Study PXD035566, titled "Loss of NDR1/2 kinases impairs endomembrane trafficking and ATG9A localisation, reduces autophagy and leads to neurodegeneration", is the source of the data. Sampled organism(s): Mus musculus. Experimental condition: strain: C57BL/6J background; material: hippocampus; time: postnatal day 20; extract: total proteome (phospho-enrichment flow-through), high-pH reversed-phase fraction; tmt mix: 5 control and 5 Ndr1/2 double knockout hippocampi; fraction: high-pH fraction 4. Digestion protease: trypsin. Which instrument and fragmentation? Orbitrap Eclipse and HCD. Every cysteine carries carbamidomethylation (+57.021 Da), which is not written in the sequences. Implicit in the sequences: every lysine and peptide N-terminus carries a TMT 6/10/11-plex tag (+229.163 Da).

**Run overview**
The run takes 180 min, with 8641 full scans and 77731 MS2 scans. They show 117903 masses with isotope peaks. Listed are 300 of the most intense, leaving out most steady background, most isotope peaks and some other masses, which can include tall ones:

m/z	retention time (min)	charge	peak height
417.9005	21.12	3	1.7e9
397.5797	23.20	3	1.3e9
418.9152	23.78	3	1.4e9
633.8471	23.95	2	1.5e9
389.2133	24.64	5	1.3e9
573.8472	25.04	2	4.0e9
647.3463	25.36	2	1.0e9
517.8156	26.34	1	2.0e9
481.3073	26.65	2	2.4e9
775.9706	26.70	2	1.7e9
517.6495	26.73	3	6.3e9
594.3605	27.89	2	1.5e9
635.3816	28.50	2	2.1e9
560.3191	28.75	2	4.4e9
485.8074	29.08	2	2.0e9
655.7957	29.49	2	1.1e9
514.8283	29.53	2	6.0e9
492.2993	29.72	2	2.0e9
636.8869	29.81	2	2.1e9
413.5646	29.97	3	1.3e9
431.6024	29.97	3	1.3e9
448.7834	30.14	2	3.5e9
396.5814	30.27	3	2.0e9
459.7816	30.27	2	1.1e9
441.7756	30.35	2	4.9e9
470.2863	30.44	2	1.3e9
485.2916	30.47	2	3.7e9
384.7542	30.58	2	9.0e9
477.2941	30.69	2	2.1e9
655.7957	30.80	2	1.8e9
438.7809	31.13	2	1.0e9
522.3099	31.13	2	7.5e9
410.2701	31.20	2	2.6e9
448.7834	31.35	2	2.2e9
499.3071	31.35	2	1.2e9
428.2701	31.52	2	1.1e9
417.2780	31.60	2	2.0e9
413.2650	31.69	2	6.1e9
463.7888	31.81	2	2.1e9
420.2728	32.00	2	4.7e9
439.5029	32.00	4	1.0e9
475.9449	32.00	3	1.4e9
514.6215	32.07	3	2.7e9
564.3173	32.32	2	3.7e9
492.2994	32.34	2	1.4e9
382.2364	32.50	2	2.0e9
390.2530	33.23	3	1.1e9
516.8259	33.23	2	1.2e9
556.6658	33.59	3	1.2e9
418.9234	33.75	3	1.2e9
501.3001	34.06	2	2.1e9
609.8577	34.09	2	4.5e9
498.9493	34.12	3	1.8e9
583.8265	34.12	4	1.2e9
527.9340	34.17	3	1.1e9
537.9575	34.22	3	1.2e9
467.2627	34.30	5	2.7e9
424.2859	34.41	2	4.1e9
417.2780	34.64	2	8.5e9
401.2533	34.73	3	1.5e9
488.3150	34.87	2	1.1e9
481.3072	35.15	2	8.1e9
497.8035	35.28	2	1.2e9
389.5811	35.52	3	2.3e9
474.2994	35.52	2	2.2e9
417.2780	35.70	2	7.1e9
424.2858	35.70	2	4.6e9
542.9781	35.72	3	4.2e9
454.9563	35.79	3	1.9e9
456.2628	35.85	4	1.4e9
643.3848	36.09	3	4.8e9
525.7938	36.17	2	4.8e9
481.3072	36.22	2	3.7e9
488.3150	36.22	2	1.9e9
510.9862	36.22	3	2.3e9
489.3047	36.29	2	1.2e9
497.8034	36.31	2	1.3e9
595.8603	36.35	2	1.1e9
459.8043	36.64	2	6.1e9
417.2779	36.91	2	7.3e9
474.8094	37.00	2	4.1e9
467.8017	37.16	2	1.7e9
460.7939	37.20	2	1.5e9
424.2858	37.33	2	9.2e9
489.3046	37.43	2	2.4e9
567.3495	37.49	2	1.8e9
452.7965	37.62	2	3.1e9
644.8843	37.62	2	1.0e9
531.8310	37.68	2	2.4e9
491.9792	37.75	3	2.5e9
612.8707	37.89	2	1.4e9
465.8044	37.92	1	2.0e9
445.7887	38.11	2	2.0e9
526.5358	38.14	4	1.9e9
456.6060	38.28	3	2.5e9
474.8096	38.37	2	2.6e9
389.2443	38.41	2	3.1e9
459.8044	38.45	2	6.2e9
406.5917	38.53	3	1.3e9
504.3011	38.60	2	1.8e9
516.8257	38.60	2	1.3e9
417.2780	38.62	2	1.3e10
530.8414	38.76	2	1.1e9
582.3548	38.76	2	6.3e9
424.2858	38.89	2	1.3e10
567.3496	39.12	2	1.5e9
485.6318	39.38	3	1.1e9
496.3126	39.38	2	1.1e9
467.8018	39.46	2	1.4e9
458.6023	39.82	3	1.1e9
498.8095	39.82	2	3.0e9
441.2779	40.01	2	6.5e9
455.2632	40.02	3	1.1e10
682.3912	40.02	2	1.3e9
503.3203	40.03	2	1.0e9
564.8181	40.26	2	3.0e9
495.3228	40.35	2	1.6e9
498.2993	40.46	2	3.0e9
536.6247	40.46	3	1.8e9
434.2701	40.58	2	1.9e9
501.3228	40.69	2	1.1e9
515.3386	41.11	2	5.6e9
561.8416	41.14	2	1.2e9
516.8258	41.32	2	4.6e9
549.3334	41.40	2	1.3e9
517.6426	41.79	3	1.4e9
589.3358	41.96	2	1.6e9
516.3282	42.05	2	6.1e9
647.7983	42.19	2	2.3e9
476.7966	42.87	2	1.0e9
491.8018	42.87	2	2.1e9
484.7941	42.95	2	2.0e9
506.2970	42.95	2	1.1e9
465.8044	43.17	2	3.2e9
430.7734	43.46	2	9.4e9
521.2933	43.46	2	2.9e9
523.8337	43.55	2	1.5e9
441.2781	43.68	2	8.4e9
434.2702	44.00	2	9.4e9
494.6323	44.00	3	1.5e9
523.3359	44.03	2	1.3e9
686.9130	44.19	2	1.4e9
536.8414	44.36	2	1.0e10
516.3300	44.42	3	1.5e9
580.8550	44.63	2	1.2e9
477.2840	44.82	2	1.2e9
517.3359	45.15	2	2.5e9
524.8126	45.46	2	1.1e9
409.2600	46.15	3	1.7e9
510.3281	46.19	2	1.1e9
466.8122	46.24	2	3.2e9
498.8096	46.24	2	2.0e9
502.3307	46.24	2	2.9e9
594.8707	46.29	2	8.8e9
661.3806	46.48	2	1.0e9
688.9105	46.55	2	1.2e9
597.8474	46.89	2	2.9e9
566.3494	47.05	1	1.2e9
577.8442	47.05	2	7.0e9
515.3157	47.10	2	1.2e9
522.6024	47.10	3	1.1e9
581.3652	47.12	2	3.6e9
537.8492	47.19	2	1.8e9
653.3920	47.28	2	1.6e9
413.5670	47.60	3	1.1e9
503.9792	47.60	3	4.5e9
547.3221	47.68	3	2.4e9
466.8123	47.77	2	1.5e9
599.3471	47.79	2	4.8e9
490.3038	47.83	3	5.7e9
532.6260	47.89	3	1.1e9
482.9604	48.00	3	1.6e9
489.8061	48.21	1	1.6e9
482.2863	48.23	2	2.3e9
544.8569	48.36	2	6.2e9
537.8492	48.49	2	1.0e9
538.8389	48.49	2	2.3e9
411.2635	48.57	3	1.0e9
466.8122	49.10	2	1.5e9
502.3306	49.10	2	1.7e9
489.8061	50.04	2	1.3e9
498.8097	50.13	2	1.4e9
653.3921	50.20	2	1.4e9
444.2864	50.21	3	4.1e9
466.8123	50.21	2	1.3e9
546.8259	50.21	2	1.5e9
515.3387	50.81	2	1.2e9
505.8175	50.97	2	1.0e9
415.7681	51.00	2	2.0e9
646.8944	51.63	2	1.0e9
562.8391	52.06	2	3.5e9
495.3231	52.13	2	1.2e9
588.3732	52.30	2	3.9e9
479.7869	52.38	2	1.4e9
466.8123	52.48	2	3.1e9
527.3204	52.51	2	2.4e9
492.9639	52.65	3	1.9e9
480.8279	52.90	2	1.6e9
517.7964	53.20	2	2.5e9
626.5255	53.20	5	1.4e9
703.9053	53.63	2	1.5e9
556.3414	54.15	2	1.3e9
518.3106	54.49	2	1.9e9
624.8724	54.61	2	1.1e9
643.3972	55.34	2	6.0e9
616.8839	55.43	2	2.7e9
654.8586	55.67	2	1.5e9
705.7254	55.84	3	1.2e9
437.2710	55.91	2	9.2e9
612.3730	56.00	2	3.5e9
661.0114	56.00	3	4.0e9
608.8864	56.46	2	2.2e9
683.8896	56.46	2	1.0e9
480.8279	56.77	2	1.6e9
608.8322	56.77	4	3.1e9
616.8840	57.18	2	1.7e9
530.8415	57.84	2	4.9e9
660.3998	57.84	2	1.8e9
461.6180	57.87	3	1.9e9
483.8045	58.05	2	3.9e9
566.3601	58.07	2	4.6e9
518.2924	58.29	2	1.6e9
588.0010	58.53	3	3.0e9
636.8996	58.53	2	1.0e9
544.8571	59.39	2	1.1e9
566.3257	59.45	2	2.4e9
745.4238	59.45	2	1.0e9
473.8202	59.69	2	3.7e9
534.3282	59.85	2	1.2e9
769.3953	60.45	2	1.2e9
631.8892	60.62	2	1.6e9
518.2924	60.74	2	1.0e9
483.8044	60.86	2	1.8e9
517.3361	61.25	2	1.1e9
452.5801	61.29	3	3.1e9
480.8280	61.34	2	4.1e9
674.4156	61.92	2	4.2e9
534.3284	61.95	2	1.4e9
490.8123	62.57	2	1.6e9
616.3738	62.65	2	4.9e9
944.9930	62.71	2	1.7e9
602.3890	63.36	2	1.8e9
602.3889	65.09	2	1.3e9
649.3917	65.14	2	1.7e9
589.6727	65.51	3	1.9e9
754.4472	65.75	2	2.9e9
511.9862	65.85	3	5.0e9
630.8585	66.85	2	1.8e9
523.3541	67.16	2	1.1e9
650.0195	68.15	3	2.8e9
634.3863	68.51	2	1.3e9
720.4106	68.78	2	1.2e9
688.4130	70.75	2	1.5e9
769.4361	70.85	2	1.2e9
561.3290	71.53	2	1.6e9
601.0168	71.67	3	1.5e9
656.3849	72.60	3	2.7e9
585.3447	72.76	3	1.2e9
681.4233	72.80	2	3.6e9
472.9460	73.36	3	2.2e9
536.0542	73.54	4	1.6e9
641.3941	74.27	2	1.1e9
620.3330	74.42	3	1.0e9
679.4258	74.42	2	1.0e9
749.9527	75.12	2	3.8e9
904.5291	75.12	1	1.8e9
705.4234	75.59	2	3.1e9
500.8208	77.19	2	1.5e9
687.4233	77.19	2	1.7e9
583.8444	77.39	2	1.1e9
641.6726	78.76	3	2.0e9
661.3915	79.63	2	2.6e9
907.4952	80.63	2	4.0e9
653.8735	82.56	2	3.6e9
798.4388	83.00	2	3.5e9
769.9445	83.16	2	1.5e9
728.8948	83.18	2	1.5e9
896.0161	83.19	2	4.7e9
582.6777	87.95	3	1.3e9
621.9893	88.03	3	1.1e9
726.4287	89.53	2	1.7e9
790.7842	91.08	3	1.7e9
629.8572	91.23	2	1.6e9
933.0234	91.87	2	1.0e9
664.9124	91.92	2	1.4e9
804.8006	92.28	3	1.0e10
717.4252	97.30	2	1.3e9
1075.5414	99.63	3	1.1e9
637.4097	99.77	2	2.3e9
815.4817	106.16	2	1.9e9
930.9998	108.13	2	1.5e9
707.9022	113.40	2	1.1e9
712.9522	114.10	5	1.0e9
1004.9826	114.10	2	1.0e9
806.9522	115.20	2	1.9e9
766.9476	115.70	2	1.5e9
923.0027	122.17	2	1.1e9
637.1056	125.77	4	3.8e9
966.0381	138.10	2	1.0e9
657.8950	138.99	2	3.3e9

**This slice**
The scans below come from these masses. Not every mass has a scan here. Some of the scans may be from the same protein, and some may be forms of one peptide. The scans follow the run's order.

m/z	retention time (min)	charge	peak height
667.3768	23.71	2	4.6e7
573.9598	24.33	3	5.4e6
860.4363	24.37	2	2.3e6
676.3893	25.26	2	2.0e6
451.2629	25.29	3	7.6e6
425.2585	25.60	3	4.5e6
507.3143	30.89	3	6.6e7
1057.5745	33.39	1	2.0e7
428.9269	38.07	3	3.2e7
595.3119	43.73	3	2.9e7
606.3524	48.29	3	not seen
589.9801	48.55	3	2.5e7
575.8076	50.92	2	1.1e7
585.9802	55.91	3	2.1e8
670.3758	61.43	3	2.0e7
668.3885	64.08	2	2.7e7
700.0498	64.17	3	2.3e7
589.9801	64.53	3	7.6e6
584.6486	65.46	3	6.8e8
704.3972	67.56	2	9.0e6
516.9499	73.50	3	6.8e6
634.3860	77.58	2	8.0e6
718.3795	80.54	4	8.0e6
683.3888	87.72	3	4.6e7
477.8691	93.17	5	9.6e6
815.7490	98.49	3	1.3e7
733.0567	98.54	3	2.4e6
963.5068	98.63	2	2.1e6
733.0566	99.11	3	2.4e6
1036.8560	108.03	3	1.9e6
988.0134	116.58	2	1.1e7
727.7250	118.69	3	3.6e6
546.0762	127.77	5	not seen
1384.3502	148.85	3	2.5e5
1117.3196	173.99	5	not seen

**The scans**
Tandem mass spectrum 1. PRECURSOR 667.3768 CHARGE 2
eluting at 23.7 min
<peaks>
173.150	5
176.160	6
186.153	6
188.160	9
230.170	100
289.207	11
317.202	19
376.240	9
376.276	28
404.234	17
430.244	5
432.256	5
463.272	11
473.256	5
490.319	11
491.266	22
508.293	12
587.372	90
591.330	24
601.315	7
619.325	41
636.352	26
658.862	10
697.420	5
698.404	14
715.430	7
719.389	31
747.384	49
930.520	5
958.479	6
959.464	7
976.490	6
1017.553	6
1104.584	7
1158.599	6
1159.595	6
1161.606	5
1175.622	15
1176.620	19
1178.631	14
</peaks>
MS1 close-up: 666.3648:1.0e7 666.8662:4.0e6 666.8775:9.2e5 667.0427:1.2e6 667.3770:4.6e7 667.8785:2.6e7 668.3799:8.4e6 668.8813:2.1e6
Interpretation: SSSQQPNK
Confidence: very high
Annotation:
230.17  intact tag
587.37  y3
747.38  b5
619.33  b4
719.39  a5
376.28  y1
591.33  a4
491.27  b3
317.20  b1
404.23  b2
698.40  y4-NH3
463.27  a3
289.21  a1
490.32  y2
658.86  prec-NH3²⁺
376.24  a2
601.32  b4-H2O
715.43  y4
958.48  b7
1017.55  y7
697.42  y4-H2O
473.26  b3-H2O
930.52  y6

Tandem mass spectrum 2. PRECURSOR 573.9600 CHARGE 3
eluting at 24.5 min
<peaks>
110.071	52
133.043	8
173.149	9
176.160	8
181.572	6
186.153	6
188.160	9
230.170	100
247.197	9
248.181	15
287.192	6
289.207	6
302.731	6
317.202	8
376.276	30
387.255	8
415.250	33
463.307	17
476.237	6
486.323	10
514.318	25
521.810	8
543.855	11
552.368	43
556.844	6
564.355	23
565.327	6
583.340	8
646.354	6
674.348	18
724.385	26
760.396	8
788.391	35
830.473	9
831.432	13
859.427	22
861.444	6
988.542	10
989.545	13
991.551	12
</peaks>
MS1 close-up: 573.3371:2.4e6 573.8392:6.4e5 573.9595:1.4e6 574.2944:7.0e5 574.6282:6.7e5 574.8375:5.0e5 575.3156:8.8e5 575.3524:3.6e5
Interpretation: GQVCNAHCTSK
Confidence: very high
Annotation:
230.17  intact tag
110.07  Imm-H
788.39  b5
415.25  b2
376.28  y1
724.39  y4
514.32  b3
564.36  y3
859.43  b6
674.35  b4
463.31  y2
831.43  a6
486.32  a3
760.40  a5
387.26  a2
133.04  Imm-C(cam)
646.35  a4
287.19  b1
861.44  y5

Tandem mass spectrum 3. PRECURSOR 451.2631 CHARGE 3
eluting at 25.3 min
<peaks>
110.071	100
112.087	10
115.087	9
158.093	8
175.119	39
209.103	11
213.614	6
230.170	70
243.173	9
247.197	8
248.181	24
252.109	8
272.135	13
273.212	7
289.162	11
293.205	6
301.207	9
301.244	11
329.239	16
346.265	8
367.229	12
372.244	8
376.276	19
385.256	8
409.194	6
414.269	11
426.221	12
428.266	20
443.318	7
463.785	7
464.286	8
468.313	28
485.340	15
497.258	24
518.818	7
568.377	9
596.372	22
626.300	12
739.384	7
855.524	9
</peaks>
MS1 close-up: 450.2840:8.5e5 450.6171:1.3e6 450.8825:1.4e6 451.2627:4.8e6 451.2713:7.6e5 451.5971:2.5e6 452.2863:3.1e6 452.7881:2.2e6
Interpretation: VRQLEAHNR
Confidence: very high
Annotation:
110.07  Imm-H
230.17  intact tag
175.12  y1
468.31  b2-NH3
497.26  y4
596.37  b3-NH3
428.27  b5²⁺
329.24  b1
485.34  b2
272.14  y2-NH3
626.30  y5
426.22  y3
209.10  AH internal
289.16  y2
301.24  a1
112.09  Imm-R-NH3
855.52  b5
243.17  b2²⁺
158.09  y1-NH3
252.11  HN internal
739.38  y6
463.79  b6²⁺
409.19  y3-NH3
213.61  y3²⁺

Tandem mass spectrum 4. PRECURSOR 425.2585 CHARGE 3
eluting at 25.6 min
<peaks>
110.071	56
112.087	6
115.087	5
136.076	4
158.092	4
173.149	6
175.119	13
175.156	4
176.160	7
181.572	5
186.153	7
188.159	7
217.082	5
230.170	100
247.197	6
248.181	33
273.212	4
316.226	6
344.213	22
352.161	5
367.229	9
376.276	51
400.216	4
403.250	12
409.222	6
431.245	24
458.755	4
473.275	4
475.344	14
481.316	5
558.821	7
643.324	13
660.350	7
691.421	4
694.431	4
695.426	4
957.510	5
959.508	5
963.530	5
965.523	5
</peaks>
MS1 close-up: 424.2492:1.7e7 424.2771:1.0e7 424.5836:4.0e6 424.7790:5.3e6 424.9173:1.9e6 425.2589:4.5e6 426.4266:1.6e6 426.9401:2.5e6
Interpretation: NSPDRVK
Confidence: high
Annotation:
230.17  intact tag
376.28  y1
431.25  b2
344.21  b1
475.34  y2
643.32  b4
403.25  a2
316.23  y3²⁺
112.09  Imm-R-NH3
400.22  b5²⁺

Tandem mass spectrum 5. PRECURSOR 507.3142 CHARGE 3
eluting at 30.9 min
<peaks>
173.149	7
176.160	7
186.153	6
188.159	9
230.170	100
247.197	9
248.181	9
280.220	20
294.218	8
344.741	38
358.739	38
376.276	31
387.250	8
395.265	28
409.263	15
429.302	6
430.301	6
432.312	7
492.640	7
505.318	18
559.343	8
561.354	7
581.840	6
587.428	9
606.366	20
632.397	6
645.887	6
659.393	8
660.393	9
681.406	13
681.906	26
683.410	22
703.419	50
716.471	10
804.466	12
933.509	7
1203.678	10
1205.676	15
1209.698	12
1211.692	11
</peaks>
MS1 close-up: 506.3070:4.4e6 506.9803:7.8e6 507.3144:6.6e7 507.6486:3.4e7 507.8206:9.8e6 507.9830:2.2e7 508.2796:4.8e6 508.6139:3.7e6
Interpretation: KETPTEK
Confidence: very high
Annotation:
230.17  intact tag
703.42  y4
358.74  b2²⁺
376.28  y1
606.37  y3
505.32  y2
409.26  b3²⁺
804.47  y5
716.47  b2
587.43  b1
294.22  b1²⁺
933.51  y6

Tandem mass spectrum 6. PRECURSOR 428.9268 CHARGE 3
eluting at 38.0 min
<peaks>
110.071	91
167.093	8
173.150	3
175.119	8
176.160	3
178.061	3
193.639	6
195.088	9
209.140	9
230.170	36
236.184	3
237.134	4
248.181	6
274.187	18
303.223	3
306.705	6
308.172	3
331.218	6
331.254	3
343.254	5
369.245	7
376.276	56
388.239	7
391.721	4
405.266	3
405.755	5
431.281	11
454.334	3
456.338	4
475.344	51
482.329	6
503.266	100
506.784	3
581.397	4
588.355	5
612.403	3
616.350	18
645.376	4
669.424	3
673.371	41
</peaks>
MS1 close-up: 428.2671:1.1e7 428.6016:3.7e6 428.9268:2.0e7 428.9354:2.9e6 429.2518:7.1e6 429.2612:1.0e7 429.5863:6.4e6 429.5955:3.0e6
Interpretation: TGDLGHVK
Confidence: very high
Annotation:
503.27  b3
110.07  Imm-H
376.28  y1
475.34  y2
673.37  b5
230.17  intact tag
616.35  b4
195.09  GH internal
209.14  HV-CO internal
167.09  GH-CO internal
388.24  b2
306.71  y3²⁺
331.22  b1
588.36  a4
645.38  a5
237.13  HV internal
303.22  a1
669.42  y4
612.40  y3
308.17  LGH internal

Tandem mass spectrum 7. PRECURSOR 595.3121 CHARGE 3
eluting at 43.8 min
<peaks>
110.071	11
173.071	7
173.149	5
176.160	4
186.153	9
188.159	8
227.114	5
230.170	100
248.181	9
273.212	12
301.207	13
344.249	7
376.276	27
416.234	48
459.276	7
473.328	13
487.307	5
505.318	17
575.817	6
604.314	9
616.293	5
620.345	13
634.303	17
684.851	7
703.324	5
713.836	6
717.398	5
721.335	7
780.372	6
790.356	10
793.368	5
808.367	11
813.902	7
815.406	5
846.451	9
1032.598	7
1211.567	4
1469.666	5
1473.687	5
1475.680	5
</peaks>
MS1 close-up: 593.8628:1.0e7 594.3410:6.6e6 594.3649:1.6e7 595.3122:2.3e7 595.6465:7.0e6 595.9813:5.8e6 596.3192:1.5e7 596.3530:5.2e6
Interpretation: ADW[Dioxidation]SSLSRDEK
Confidence: high
Annotation:
230.17  intact tag
416.23  b2
376.28  y1
634.30  b3
505.32  y2
620.35  y3
301.21  b1
273.21  a1
808.37  b5
790.36  b5-H2O
846.45  y5-NH3
684.85  y9²⁺
721.34  b4
780.37  a5
575.82  y8²⁺
616.29  b3-H2O
487.31  y2-H2O
703.32  b4-H2O

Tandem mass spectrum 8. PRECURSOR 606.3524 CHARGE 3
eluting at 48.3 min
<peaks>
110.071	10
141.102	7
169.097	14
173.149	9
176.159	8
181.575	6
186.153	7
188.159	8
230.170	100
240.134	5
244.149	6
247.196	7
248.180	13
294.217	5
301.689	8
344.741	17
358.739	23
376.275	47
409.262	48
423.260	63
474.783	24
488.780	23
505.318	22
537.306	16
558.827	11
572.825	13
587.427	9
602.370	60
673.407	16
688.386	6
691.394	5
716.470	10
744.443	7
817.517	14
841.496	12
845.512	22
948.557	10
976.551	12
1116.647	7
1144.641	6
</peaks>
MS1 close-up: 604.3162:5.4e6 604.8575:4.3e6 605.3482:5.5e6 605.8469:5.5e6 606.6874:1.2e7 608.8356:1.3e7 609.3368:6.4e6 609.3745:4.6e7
Interpretation: KEEMPAAPEK
Confidence: very high
Annotation:
230.17  intact tag
423.26  b3²⁺
602.37  y3
376.28  y1
488.78  b4²⁺
358.74  b2²⁺
845.51  b3
505.32  y2
673.41  y4
537.31  b5²⁺
817.52  a3
169.10  PA internal
572.83  b6²⁺
976.55  b4
841.50  y6
716.47  b2
948.56  a4
587.43  b1
301.69  y3²⁺
744.44  y5
141.10  PA-CO internal
1116.65  a6
1144.64  b6
294.22  b1²⁺
240.13  PAA internal

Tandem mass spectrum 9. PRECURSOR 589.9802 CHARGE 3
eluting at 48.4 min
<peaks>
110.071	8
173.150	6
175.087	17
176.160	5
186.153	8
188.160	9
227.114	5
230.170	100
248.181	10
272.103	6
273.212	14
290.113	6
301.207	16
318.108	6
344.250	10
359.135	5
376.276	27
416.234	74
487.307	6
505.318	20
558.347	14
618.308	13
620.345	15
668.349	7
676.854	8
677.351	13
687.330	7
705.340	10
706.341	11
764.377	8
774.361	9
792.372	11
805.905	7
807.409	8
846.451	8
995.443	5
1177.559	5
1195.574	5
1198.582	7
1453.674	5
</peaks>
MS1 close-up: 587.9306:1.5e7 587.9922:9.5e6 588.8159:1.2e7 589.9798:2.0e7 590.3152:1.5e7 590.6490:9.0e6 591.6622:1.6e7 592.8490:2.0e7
Relative to scan 7, the neutral mass is about 16.00 Da lighter. Shared peaks include scan 7's b1, b2, y1, y2 and y3. Moved by the same mass, divided by the ion's charge: that scan's b3 to 618.31, b4 to 705.34, b5 to 792.37, y9²⁺ to 676.85.
Interpretation: ADW[Oxidation]SSLSRDEK
Confidence: high
Annotation:
230.17  intact tag
416.23  b2
376.28  y1
505.32  y2
301.21  b1
620.35  y3
273.21  a1
618.31  b3
677.35  y9²⁺+i
792.37  b5
705.34  b4
774.36  b5-H2O
846.45  y5-NH3
676.85  y9²⁺
764.38  a5
687.33  b4-H2O
290.11  W[Oxidation]S internal
272.10  W[Oxidation]S-H2O internal
318.11  DW[Oxidation] internal
487.31  y2-H2O

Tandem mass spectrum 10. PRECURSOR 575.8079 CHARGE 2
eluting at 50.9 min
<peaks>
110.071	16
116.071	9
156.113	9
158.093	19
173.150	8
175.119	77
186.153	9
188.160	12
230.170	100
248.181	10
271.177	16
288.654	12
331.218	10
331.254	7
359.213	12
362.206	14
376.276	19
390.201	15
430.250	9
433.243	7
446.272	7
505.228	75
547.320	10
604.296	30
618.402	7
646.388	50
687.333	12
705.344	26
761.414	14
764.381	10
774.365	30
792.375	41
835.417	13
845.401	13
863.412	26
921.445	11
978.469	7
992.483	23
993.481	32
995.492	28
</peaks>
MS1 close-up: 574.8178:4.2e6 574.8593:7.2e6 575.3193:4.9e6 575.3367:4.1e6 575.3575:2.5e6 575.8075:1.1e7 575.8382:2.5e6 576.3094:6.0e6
Interpretation: CDVTSALR
Confidence: very high
Annotation:
230.17  intact tag
175.12  y1
505.23  b2
646.39  y6
792.38  b5
774.37  b5-H2O
604.30  b3
705.34  b4
863.41  b6
158.09  y1-NH3
271.18  y2-NH3
390.20  b1
362.21  a1
761.41  y7
835.42  a6
845.40  b6-H2O
687.33  b4-H2O
764.38  a5
547.32  y5
446.27  y4

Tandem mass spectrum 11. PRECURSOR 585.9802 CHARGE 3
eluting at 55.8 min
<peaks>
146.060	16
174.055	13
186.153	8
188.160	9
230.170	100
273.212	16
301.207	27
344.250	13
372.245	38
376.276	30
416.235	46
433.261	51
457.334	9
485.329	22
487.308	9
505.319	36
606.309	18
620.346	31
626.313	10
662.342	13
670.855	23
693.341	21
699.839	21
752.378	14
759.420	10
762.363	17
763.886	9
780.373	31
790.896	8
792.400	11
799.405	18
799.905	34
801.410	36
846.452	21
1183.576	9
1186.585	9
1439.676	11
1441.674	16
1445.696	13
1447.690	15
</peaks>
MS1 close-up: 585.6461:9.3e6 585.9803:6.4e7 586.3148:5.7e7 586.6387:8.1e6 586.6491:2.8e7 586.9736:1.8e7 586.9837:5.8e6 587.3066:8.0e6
Against scan 9, this peptide measures about 12.00 Da lighter. The peaks in common include scan 9's b1, b2, y1, y2 and y3. Shifted by that mass, divided by the ion's charge: that scan's b3 to 606.31, b4 to 693.34, b5 to 780.37, y9²⁺ to 670.86.
Interpretation: ADW[Trp->Kynurenin]SSLSRDEK
Confidence: high
Annotation:
230.17  intact tag
416.24  b2
505.32  y2
620.35  y3
780.37  b5
376.28  y1
301.21  b1
670.86  y9²⁺
693.34  b4
846.45  y5-NH3
606.31  b3
762.36  b5-H2O
273.21  a1
752.38  a5
662.34  y9-NH3²⁺
759.42  y4-NH3
626.31  b9²⁺
487.31  y2-H2O

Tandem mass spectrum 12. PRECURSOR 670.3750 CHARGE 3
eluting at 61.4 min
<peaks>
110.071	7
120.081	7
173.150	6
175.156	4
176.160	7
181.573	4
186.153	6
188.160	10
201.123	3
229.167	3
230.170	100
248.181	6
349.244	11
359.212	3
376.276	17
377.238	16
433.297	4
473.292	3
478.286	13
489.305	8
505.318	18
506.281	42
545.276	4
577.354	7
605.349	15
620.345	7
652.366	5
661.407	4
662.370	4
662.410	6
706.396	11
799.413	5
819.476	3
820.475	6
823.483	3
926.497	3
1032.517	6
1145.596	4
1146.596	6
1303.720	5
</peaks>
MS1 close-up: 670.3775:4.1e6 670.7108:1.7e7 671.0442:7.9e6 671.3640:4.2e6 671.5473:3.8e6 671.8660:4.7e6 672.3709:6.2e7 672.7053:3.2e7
Interpretation: FEVTPNDKDEK
Confidence: very high
Annotation:
230.17  intact tag
506.28  b2
505.32  y2
376.28  y1
377.24  b1
605.35  b3
478.29  a2
349.24  a1
706.40  b4
489.31  y4²⁺
577.35  a3
620.35  y3
120.08  Imm-F
1032.52  b7
652.37  y7²⁺
1303.72  y7
799.41  PNDKD internal
473.29  DK internal
201.12  VT internal

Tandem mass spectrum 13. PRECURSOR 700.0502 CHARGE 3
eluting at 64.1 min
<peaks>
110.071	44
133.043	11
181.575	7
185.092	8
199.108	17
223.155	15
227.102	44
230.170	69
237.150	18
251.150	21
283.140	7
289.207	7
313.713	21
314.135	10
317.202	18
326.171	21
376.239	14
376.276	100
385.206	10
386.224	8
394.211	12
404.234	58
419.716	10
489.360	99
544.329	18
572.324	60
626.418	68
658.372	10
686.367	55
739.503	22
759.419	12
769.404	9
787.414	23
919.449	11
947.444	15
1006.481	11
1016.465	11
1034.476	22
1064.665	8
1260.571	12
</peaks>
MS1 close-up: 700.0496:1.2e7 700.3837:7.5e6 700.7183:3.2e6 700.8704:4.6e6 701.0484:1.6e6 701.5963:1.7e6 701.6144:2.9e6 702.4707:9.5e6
Interpretation: SSPANTCSPEVIHLK
Confidence: very high
Annotation:
376.28  y1
489.36  y2
230.17  intact tag
626.42  y3
572.32  b4
404.23  b2
686.37  b5
227.10  PE internal
110.07  Imm-H
787.41  b6
1034.48  b8
739.50  y4
326.17  PEV internal
251.15  IH internal
313.71  y3²⁺
544.33  a4
317.20  b1
199.11  PE-CO internal
947.44  b7
223.16  IH-CO internal
376.24  a2
1260.57  b10
759.42  a6
919.45  a7
1006.48  a8
133.04  Imm-C(cam)
1016.47  b8-H2O
314.14  SPE internal
658.37  a5
769.40  b6-H2O
1064.67  y7
386.22  b2-H2O
185.09  SP internal
283.14  PAN internal
289.21  a1

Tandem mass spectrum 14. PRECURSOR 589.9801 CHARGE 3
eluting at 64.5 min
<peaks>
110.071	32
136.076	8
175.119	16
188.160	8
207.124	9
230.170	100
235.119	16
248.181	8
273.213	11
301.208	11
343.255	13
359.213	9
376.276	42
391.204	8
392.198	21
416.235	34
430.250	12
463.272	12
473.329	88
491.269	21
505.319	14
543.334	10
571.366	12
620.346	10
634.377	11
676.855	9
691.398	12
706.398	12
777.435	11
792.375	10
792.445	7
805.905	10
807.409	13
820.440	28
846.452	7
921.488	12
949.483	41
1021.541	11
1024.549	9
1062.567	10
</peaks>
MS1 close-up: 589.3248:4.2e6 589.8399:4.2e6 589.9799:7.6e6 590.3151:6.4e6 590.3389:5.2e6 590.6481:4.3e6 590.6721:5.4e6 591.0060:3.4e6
The same precursor as scan 9, but 16 min later. The peaks in common include that scan's b1, b2, b5, y1, y2, y3 and y9²⁺.
Interpretation: ADW[Oxidation]SSLSRDEK
Confidence: moderate
Annotation:
230.17  intact tag
376.28  y1
416.24  b2
505.32  y2
301.21  b1
273.21  a1
792.38  b5
620.35  y3
676.86  y9²⁺
846.45  y5-NH3

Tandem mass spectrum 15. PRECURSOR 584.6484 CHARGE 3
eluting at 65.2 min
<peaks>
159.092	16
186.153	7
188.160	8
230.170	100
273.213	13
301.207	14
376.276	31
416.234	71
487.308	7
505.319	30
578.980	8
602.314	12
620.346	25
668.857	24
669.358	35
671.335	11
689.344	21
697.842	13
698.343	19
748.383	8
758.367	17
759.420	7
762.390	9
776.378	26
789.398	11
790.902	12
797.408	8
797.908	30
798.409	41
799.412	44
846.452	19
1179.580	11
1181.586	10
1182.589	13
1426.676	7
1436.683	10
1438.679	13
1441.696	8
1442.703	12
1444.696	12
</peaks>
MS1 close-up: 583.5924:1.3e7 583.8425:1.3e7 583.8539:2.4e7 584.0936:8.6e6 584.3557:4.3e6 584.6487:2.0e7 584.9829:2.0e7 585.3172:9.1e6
Compared with scan 11, the neutral mass is about 4.00 Da lighter. Recurring here: that scan's b1, b2, y1, y2 and y3. Moved by the same mass, divided by the ion's charge: that scan's b3 to 602.31, b4 to 689.34, b5 to 776.38, y9²⁺ to 668.86.
Interpretation: ADWSSLSRDEK
Confidence: very high
Annotation:
230.17  intact tag
416.23  b2
669.36  y9²⁺+i
376.28  y1
505.32  y2
776.38  b5
620.35  y3
668.86  y9²⁺
689.34  b4
846.45  y5-NH3
758.37  b5-H2O
159.09  Imm-W
301.21  b1
273.21  a1
602.31  b3
671.34  b4-H2O
748.38  a5
578.98  prec-NH3³⁺
487.31  y2-H2O
759.42  y4-NH3

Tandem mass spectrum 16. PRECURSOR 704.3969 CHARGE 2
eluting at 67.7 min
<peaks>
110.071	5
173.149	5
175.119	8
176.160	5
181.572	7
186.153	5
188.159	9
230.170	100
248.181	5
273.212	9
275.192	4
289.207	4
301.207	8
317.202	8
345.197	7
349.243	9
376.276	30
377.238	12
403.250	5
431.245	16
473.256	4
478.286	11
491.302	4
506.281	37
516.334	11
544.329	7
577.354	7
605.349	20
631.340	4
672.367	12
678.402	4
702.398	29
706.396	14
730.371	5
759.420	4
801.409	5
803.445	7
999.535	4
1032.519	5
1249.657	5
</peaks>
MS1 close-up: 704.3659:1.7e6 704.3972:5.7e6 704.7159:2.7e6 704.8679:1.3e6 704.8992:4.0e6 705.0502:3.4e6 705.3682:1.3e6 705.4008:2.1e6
Relative to scan 12, this peptide measures about 601.32 Da lighter. Recurring here: scan 12's b1, b2, b3, b4, b7 and y1. Shifted by that mass: scan 12's y7 to 702.40 (y4 here).
Interpretation: FEVTPNDK
Confidence: very high
Annotation:
230.17  intact tag
506.28  b2
376.28  y1
702.40  y4
605.35  b3
706.40  b4
377.24  b1
478.29  a2
349.24  a1
803.45  b5
577.35  a3
1032.52  b7
491.30  y2
678.40  a4

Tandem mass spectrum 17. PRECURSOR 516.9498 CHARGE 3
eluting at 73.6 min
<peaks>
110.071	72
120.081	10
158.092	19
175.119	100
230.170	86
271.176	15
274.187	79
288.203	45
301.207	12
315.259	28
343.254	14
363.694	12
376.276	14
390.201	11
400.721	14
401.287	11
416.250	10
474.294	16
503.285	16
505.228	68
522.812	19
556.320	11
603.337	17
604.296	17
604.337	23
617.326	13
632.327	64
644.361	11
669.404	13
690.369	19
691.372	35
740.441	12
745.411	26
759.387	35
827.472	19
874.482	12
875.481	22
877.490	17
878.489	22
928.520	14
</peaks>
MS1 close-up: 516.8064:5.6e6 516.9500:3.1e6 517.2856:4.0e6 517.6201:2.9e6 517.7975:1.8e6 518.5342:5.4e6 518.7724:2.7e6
Against scan 10, the neutral mass is about 398.23 Da heavier. The peaks in common include scan 10's b1, b2, b3 and y1.
Interpretation: CDVTSALREIR
Confidence: very high
Annotation:
175.12  y1
230.17  intact tag
505.23  b2
288.20  y2
158.09  y1-NH3
827.47  y7-NH3
522.81  y9²⁺
604.30  b3
271.18  y2-NH3
928.52  y8-NH3
669.40  y5-NH3
740.44  y6-NH3
556.32  y4-NH3
390.20  b1
Probably co-isolated: AMAEILR, charge 2, m/z 516.81; its peaks: y3 401.29, b3 503.29, b4 632.33, b5 745.41

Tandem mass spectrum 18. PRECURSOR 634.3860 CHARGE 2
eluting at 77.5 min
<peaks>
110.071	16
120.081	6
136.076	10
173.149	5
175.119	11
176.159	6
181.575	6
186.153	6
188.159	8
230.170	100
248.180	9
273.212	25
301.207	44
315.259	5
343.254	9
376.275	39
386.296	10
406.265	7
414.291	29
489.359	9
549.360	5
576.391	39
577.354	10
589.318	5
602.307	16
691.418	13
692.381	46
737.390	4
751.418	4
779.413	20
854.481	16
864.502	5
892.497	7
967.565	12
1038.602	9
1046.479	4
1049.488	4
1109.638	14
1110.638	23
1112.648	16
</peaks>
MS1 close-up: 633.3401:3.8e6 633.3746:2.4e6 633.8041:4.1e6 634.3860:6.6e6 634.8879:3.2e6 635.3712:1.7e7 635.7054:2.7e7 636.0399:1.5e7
Interpretation: IYADSLK
Confidence: moderate
Annotation:
230.17  intact tag
692.38  b4
576.39  y3
376.28  y1
779.41  b5
691.42  y4
136.08  Imm-Y
577.35  b3
489.36  y2
343.25  b1
892.50  b6
864.50  a6
315.26  a1
549.36  a3
751.42  a5

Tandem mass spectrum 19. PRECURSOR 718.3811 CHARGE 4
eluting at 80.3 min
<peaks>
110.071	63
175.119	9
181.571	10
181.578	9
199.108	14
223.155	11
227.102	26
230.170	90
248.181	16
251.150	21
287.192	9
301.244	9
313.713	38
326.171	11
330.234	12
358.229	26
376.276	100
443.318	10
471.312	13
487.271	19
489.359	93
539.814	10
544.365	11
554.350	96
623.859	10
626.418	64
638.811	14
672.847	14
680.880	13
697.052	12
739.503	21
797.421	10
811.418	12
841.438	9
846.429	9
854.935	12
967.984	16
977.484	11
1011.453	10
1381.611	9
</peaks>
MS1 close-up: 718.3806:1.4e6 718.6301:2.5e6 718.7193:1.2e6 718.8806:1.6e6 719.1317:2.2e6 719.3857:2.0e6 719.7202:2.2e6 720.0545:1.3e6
Relative to scan 13, this peptide measures about 772.37 Da heavier. Recurring here: scan 13's y1, y2, y3, y3²⁺ and y4.
Interpretation: GAIT[Phospho]PPRSSPANTCSPEVIHLK
Confidence: high
Runners-up: GAITPPRSS[Phospho]PANTCSPEVIHLK [very low]
Annotation, taking the likeliest candidate:
376.28  y1
554.35  b4-H3PO4
489.36  y2
230.17  intact tag
626.42  y3
110.07  Imm-H
313.71  y3²⁺
227.10  PE internal
358.23  b2
739.50  y4
251.15  IH internal
967.98  b17-H3PO4²⁺
672.85  b11²⁺
199.11  PE-CO internal
471.31  b3
680.88  b12-H3PO4²⁺
854.94  b15-H3PO4²⁺
811.42  b14-H3PO4²⁺
330.23  a2
326.17  PEV internal
223.16  IH-CO internal
623.86  b11-H3PO4²⁺
539.81  b9-H3PO4²⁺
443.32  a3
287.19  b1
846.43  b6

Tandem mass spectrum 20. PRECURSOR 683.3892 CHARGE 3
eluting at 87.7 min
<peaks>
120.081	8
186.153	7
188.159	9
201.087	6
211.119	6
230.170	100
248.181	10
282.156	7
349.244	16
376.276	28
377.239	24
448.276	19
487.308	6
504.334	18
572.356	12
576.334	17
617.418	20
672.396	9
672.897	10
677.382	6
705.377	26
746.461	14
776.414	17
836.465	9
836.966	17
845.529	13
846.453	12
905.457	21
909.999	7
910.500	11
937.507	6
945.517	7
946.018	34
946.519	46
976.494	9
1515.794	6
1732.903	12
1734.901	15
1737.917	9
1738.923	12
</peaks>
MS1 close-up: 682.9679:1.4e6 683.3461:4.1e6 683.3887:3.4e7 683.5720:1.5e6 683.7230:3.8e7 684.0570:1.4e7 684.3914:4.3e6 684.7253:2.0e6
Interpretation: FAQEAEAARVELQK
Confidence: very high
Annotation:
230.17  intact tag
376.28  y1
705.38  b4
377.24  b1
905.46  b6
617.42  y3
448.28  b2
504.33  y2
836.97  y13²⁺+i
576.33  b3
776.41  b5
349.24  a1
746.46  y4
845.53  y5
572.36  y8²⁺
672.90  y10²⁺+i
836.47  y13²⁺
672.40  y10²⁺
976.49  b7
120.08  Imm-F
201.09  EA internal
677.38  prec-H2O³⁺
487.31  y2-NH3

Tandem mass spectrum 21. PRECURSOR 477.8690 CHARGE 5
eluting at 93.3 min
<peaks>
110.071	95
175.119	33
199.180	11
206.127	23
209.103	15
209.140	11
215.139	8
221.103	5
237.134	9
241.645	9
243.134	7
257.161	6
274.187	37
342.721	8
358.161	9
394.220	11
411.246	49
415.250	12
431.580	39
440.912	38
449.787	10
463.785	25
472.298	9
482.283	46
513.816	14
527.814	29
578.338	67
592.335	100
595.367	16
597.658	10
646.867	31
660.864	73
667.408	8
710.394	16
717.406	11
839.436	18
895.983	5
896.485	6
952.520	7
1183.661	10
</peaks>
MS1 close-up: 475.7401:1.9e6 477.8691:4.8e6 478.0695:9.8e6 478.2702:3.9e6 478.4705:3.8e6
Interpretation: GQLRLEQEHLLEDIAHVR
Confidence: very high
Annotation:
592.34  b8²⁺
110.07  Imm-H
660.86  b9²⁺
578.34  y5-NH3
411.25  y3
482.28  y4
440.91  b9³⁺
274.19  y2
175.12  y1
527.81  b7²⁺
463.79  b6²⁺
206.13  y3²⁺
839.44  y7
710.39  y6
595.37  y5
209.10  AH internal
415.25  b2
394.22  y3-NH3
717.41  b10²⁺
209.14  HV-CO internal
597.66  b13³⁺
1183.66  b8
237.13  HV internal
241.65  y4²⁺
358.16  LED internal
667.41  b4-NH3
215.14  LE-CO internal
342.72  b4²⁺
952.52  y8
243.13  LE internal
257.16  y2-NH3
896.49  b13²⁺+i
895.98  b13²⁺

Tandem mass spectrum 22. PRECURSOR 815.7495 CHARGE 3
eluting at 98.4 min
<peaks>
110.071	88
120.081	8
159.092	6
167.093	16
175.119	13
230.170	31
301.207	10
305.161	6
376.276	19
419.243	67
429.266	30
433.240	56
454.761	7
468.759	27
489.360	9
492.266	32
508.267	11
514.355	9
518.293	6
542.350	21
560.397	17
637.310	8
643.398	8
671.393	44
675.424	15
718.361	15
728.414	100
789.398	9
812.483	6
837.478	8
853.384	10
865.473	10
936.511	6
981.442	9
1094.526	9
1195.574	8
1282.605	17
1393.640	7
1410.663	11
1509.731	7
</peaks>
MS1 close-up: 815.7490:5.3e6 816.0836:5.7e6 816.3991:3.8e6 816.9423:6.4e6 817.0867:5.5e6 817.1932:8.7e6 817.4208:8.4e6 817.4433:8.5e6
Interpretation: AQLEGHAVQSTLQSEEWFR
Confidence: very high
Annotation:
728.41  b5
110.07  Imm-H
433.24  b6²⁺
671.39  b4
230.17  intact tag
429.27  b2
468.76  b7²⁺
542.35  b3
1282.61  y10
175.12  y1
1410.66  y11
508.27  y3
865.47  b6
853.38  y6
301.21  b1
1094.53  y8
981.44  y7
514.36  a3
637.31  y4
643.40  a4
120.08  Imm-F
837.48  a6
1195.57  y9
1393.64  y11-NH3
1509.73  y12
518.29  b8²⁺
159.09  Imm-W
936.51  b7
305.16  y2-NH3
Probably co-isolated: FDPEANSDDACTYHPGVPVFHDALK, charge 4, m/z 815.90; its peaks: y1 376.28, y2 489.36, b2 492.27, y3 560.40, y4 675.42, b4 718.36, b5 789.40, y5 812.48

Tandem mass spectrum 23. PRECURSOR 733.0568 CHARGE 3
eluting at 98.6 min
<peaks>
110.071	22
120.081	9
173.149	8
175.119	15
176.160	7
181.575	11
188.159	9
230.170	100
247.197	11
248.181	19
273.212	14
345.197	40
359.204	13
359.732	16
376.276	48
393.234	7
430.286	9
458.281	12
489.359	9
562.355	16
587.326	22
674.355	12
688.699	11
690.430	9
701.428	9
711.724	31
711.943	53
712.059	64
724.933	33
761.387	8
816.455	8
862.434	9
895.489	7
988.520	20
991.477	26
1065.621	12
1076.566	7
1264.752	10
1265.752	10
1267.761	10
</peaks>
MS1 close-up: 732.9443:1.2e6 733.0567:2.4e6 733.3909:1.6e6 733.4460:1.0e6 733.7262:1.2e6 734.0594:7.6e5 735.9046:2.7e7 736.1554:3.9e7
Interpretation: DIESSTEIM[Oxidation]LDRWK
Confidence: very high
Annotation:
230.17  intact tag
712.06  prec-CH4SO³⁺+i
376.28  y1
345.20  b1
711.72  prec-CH4SO³⁺
991.48  b7
587.33  b3
359.73  y3²⁺
562.36  y2
674.36  b4
458.28  b2
430.29  a2
701.43  y3-NH3
862.43  b6
761.39  b5
816.46  y4-NH3
1076.57  y6-NH3

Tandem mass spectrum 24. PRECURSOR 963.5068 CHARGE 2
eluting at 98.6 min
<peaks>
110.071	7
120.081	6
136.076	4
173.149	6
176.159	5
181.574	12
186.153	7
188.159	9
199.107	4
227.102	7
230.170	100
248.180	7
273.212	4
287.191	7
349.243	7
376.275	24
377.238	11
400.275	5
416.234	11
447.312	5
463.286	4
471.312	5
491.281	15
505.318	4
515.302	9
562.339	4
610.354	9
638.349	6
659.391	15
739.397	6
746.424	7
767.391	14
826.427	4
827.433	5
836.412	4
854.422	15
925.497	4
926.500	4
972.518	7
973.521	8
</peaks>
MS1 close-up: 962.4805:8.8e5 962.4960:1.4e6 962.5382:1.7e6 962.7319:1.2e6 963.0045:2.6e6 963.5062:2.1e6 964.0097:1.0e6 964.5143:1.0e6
Interpretation: FNFESVPESPGEK with an M+1 precursor
Confidence: very high
Annotation:
230.17  intact tag
376.28  y1
659.39  y4
491.28  b2
854.42  b5
767.39  b4
377.24  b1
610.35  a3
973.52  y7+i
349.24  a1
972.52  y7
746.42  y5
638.35  b3
120.08  Imm-F
739.40  a4
827.43  a5+i
836.41  b5-H2O
463.29  a2
562.34  y3
826.43  a5
505.32  y2

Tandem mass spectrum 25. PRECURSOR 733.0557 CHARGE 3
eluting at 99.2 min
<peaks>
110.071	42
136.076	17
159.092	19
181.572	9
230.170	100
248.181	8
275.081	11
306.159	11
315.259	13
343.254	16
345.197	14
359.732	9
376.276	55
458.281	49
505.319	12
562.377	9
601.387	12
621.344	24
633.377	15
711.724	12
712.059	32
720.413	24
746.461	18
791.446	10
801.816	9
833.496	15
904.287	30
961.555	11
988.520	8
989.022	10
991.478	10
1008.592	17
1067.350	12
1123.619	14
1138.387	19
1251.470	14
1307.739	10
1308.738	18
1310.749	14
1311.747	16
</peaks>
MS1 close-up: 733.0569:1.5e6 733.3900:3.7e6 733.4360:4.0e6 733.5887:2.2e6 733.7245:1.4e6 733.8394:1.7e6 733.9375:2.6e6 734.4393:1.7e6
Same precursor as scan 23. Recurring here: scan 23's b1, b2, b7, y1 and y3²⁺.
Interpretation: DIESSTEIM[Oxidation]LDRWK
Confidence: high
Annotation:
230.17  intact tag
376.28  y1
458.28  b2
159.09  Imm-W
345.20  b1
711.72  prec-CH4SO³⁺
991.48  b7
359.73  y3²⁺

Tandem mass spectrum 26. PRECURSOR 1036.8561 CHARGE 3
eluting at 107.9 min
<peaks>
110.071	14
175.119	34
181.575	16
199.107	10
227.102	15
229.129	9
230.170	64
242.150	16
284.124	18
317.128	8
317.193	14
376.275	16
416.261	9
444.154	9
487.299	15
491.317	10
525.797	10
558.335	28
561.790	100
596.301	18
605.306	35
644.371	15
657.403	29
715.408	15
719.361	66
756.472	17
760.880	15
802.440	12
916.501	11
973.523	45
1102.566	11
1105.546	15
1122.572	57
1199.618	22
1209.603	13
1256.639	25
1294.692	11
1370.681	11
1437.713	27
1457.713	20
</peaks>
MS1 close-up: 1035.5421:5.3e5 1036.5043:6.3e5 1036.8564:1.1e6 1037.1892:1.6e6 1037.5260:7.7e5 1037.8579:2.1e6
Interpretation: FRGAASSTDSLDTLSNGPEGCVVAAVAAR
Confidence: very high
Annotation:
561.79  b9²⁺
719.36  b12²⁺
230.17  intact tag
1122.57  b9
973.52  y10
605.31  b10²⁺
175.12  y1
657.40  y7
558.34  y6
1437.71  b12
1256.64  y13
1199.62  y12
1457.71  y15
284.12  GPE internal
596.30  b10-H2O²⁺
756.47  y8
242.15  VAA internal
644.37  b4-NH3
760.88  b13-H2O²⁺
487.30  y5
715.41  b5-NH3
1105.55  b9-NH3
227.10  PE internal
317.19  y3
1209.60  b10
802.44  b6-NH3
1102.57  y11
916.50  y9
1370.68  y14
199.11  PE-CO internal
229.13  y2-NH3
444.15  PEGC internal
416.26  y4
317.13  GCV internal

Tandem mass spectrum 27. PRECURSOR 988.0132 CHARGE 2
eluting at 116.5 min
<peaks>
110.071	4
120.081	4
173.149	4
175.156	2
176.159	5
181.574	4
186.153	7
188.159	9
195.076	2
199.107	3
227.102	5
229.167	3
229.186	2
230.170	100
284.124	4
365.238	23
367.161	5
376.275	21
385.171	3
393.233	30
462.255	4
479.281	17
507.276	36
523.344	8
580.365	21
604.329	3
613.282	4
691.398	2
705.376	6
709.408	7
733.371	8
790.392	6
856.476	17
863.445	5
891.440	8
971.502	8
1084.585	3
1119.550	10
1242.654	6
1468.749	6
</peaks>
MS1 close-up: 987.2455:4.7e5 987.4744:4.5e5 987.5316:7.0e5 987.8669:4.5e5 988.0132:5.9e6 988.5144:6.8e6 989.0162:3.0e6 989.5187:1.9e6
Interpretation: YNPEGTIDFEGFK
Confidence: very high
Annotation:
230.17  intact tag
507.28  b2
393.23  b1
365.24  a1
376.28  y1
580.37  y3
856.48  y5
479.28  a2
1119.55  b8
971.50  y6
523.34  y2
733.37  b4
891.44  b6
709.41  y4
705.38  a4
790.39  b5
1468.75  y11
1242.65  y9
863.45  a6
227.10  PE internal
120.08  Imm-F
284.12  PEG internal
613.28  PEGTID internal
604.33  b3
385.17  PEGT internal
1084.59  y7
199.11  PE-CO internal
691.40  y4-H2O

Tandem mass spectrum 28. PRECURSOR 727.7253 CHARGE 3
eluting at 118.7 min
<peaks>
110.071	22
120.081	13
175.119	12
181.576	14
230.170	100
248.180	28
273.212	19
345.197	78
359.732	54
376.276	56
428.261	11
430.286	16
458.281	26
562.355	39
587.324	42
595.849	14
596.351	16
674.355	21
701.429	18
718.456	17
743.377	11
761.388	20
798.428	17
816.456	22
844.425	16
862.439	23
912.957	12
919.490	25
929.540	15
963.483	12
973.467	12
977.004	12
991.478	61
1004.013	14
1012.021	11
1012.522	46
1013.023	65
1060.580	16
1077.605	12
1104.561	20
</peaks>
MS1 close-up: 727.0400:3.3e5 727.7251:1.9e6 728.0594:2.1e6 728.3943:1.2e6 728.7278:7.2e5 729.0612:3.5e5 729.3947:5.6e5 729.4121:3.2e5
Against scan 25, this peptide measures about 15.99 Da lighter. Shared peaks include that scan's b1, b2, b7, y1 and y3²⁺.
Interpretation: DIESSTEIMLDRWK
Confidence: very high
Annotation:
230.17  intact tag
345.20  b1
991.48  b7
376.28  y1
359.73  y3²⁺
587.32  b3
562.36  y2
458.28  b2
862.44  b6
816.46  y4-NH3
674.36  b4
1104.56  b8
761.39  b5
701.43  y3-NH3
718.46  y3
596.35  y7²⁺+i
1060.58  y6-NH3
844.43  b6-H2O
430.29  a2
929.54  y5-NH3
595.85  y7²⁺
1077.61  y6
973.47  b7-H2O
963.48  a7
743.38  b5-H2O

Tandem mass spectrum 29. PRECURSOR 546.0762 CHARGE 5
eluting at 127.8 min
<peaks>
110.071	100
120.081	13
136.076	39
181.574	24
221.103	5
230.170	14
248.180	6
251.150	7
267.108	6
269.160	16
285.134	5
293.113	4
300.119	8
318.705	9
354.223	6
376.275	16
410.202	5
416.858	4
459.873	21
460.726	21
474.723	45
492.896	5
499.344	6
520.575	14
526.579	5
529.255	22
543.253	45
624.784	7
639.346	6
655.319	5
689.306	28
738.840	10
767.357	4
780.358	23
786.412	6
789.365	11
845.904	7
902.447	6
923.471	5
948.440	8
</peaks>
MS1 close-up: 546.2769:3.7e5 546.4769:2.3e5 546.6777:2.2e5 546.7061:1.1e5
Interpretation: CRESGEHYEVTLLHFLQEHL
Confidence: very high
Annotation:
110.07  Imm-H
474.72  b6²⁺
543.25  b7²⁺
136.08  Imm-Y
689.31  b9²⁺
780.36  b11-H2O²⁺
459.87  b9³⁺
269.16  y2
230.17  intact tag
120.08  Imm-F
789.37  b11²⁺
738.84  b10²⁺
948.44  b6
624.78  b8²⁺
251.15  y2-H2O
845.90  b12²⁺
639.35  y5
786.41  y6
902.45  b13²⁺
267.11  EH internal
526.58  b11³⁺
923.47  y7
410.20  b5²⁺
492.90  b10³⁺
285.13  HF internal
293.11  YE internal
416.86  b8³⁺

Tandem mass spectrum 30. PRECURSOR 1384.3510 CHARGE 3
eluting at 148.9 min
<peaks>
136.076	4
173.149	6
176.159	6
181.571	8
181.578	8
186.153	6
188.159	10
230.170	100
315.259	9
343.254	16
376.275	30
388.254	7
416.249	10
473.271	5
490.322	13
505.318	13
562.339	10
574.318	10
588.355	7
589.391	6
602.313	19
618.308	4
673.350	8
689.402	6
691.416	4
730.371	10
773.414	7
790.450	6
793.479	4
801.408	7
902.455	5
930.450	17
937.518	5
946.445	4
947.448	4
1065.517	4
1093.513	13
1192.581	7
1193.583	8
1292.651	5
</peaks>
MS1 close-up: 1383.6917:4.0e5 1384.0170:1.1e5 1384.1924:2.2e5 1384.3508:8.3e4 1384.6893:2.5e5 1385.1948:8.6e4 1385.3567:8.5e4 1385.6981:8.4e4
Interpretation: LFVFGLQGDVAEQPRPDVAFYPNYDDCDSVEK with an M+2 precursor
Confidence: low
Annotation:
230.17  intact tag
376.28  y1
343.25  b1
505.32  y2
490.32  b2
315.26  a1
589.39  b3
136.08  Imm-Y
691.42  y4
793.48  b5

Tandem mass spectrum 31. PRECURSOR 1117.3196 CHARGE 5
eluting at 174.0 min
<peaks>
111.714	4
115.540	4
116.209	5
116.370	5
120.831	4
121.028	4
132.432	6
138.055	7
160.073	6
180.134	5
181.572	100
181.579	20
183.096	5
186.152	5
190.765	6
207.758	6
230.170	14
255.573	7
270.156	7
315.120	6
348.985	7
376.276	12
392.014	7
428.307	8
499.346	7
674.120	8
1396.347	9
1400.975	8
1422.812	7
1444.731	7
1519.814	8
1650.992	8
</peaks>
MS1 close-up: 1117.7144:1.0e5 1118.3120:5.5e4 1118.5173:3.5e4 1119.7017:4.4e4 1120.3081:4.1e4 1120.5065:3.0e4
Interpretation: no reliable match

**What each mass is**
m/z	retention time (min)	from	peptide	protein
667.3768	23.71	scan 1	SSSQQPNK	Dgkb
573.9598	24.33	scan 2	GQVCNAHCTSK	Opa3
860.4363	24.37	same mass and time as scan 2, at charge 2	GQVCNAHCTSK	Opa3
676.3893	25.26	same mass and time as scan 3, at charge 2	VRQLEAHNR	Nefh
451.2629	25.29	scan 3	VRQLEAHNR	Nefh
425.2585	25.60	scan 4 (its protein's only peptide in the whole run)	NSPDRVK	Sox2 (rests on one peptide)
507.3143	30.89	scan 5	KETPTEK	Nefh
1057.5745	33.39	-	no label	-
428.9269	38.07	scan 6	TGDLGHVK	Trappc9
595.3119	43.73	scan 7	ADW[Dioxidation]SSLSRDEK	Cox4i1
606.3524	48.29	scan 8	KEEMPAAPEK	Nefh
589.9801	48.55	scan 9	ADW[Oxidation]SSLSRDEK	Cox4i1
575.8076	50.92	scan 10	CDVTSALR	Nefh
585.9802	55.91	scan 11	ADW[Trp->Kynurenin]SSLSRDEK	Cox4i1
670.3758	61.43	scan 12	FEVTPNDKDEK	Dgkb
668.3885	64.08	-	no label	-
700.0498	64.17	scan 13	SSPANTCSPEVIHLK	Dgkb
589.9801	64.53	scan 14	ADW[Oxidation]SSLSRDEK (uncertain)	Cox4i1, if the peptide is right
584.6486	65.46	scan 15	ADWSSLSRDEK	Cox4i1
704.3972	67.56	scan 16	FEVTPNDK	Dgkb
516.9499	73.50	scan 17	CDVTSALREIR	Nefh
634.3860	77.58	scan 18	IYADSLK (uncertain)	-
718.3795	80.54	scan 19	GAIT[Phospho]PPRSSPANTCSPEVIHLK (site uncertain)	Dgkb
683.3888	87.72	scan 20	FAQEAEAARVELQK	Nefh
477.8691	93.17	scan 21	GQLRLEQEHLLEDIAHVR	Nefh
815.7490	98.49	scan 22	AQLEGHAVQSTLQSEEWFR	Nefh
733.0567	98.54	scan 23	DIESSTEIM[Oxidation]LDRWK	Dgkb
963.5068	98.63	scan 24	FNFESVPESPGEK with an M+1 precursor	Trappc9
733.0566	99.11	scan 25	DIESSTEIM[Oxidation]LDRWK	Dgkb
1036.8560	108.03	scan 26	FRGAASSTDSLDTLSNGPEGCVVAAVAAR	Nefh
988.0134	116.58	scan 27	YNPEGTIDFEGFK	a variant or close relative of Dgkb
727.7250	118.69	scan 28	DIESSTEIMLDRWK	Dgkb
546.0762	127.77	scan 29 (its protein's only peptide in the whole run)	CRESGEHYEVTLLHFLQEHL	Dpp9 (rests on one peptide)
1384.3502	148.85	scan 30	LFVFGLQGDVAEQPRPDVAFYPNYDDCDSVEK with an M+2 precursor (uncertain)	Trappc9, if the peptide is right
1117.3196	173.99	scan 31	no label	-

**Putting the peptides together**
- Scans 1, 12, 13, 16, 19, 23, 25, 27 and 28: 7 peptides of Diacylglycerol kinase beta (Dgkb, Q6NS52) or of its close relatives.
- Scans 3, 5, 8, 10, 17, 20, 21, 22 and 26: 9 peptides of Neurofilament heavy polypeptide (Nefh, P19246). These scans cover residues 65-93, 113-121, 163-180, 203-216, 263-292, 937-943 and 1011-1020 of its 1090 residues.
- Scans 6 and 24: 2 peptides of Trafficking protein particle complex subunit 9 (Trappc9, Q3U0M1). These scans cover residues 845-852 and 945-957 of its 1148 residues. Scan 30 may belong here too.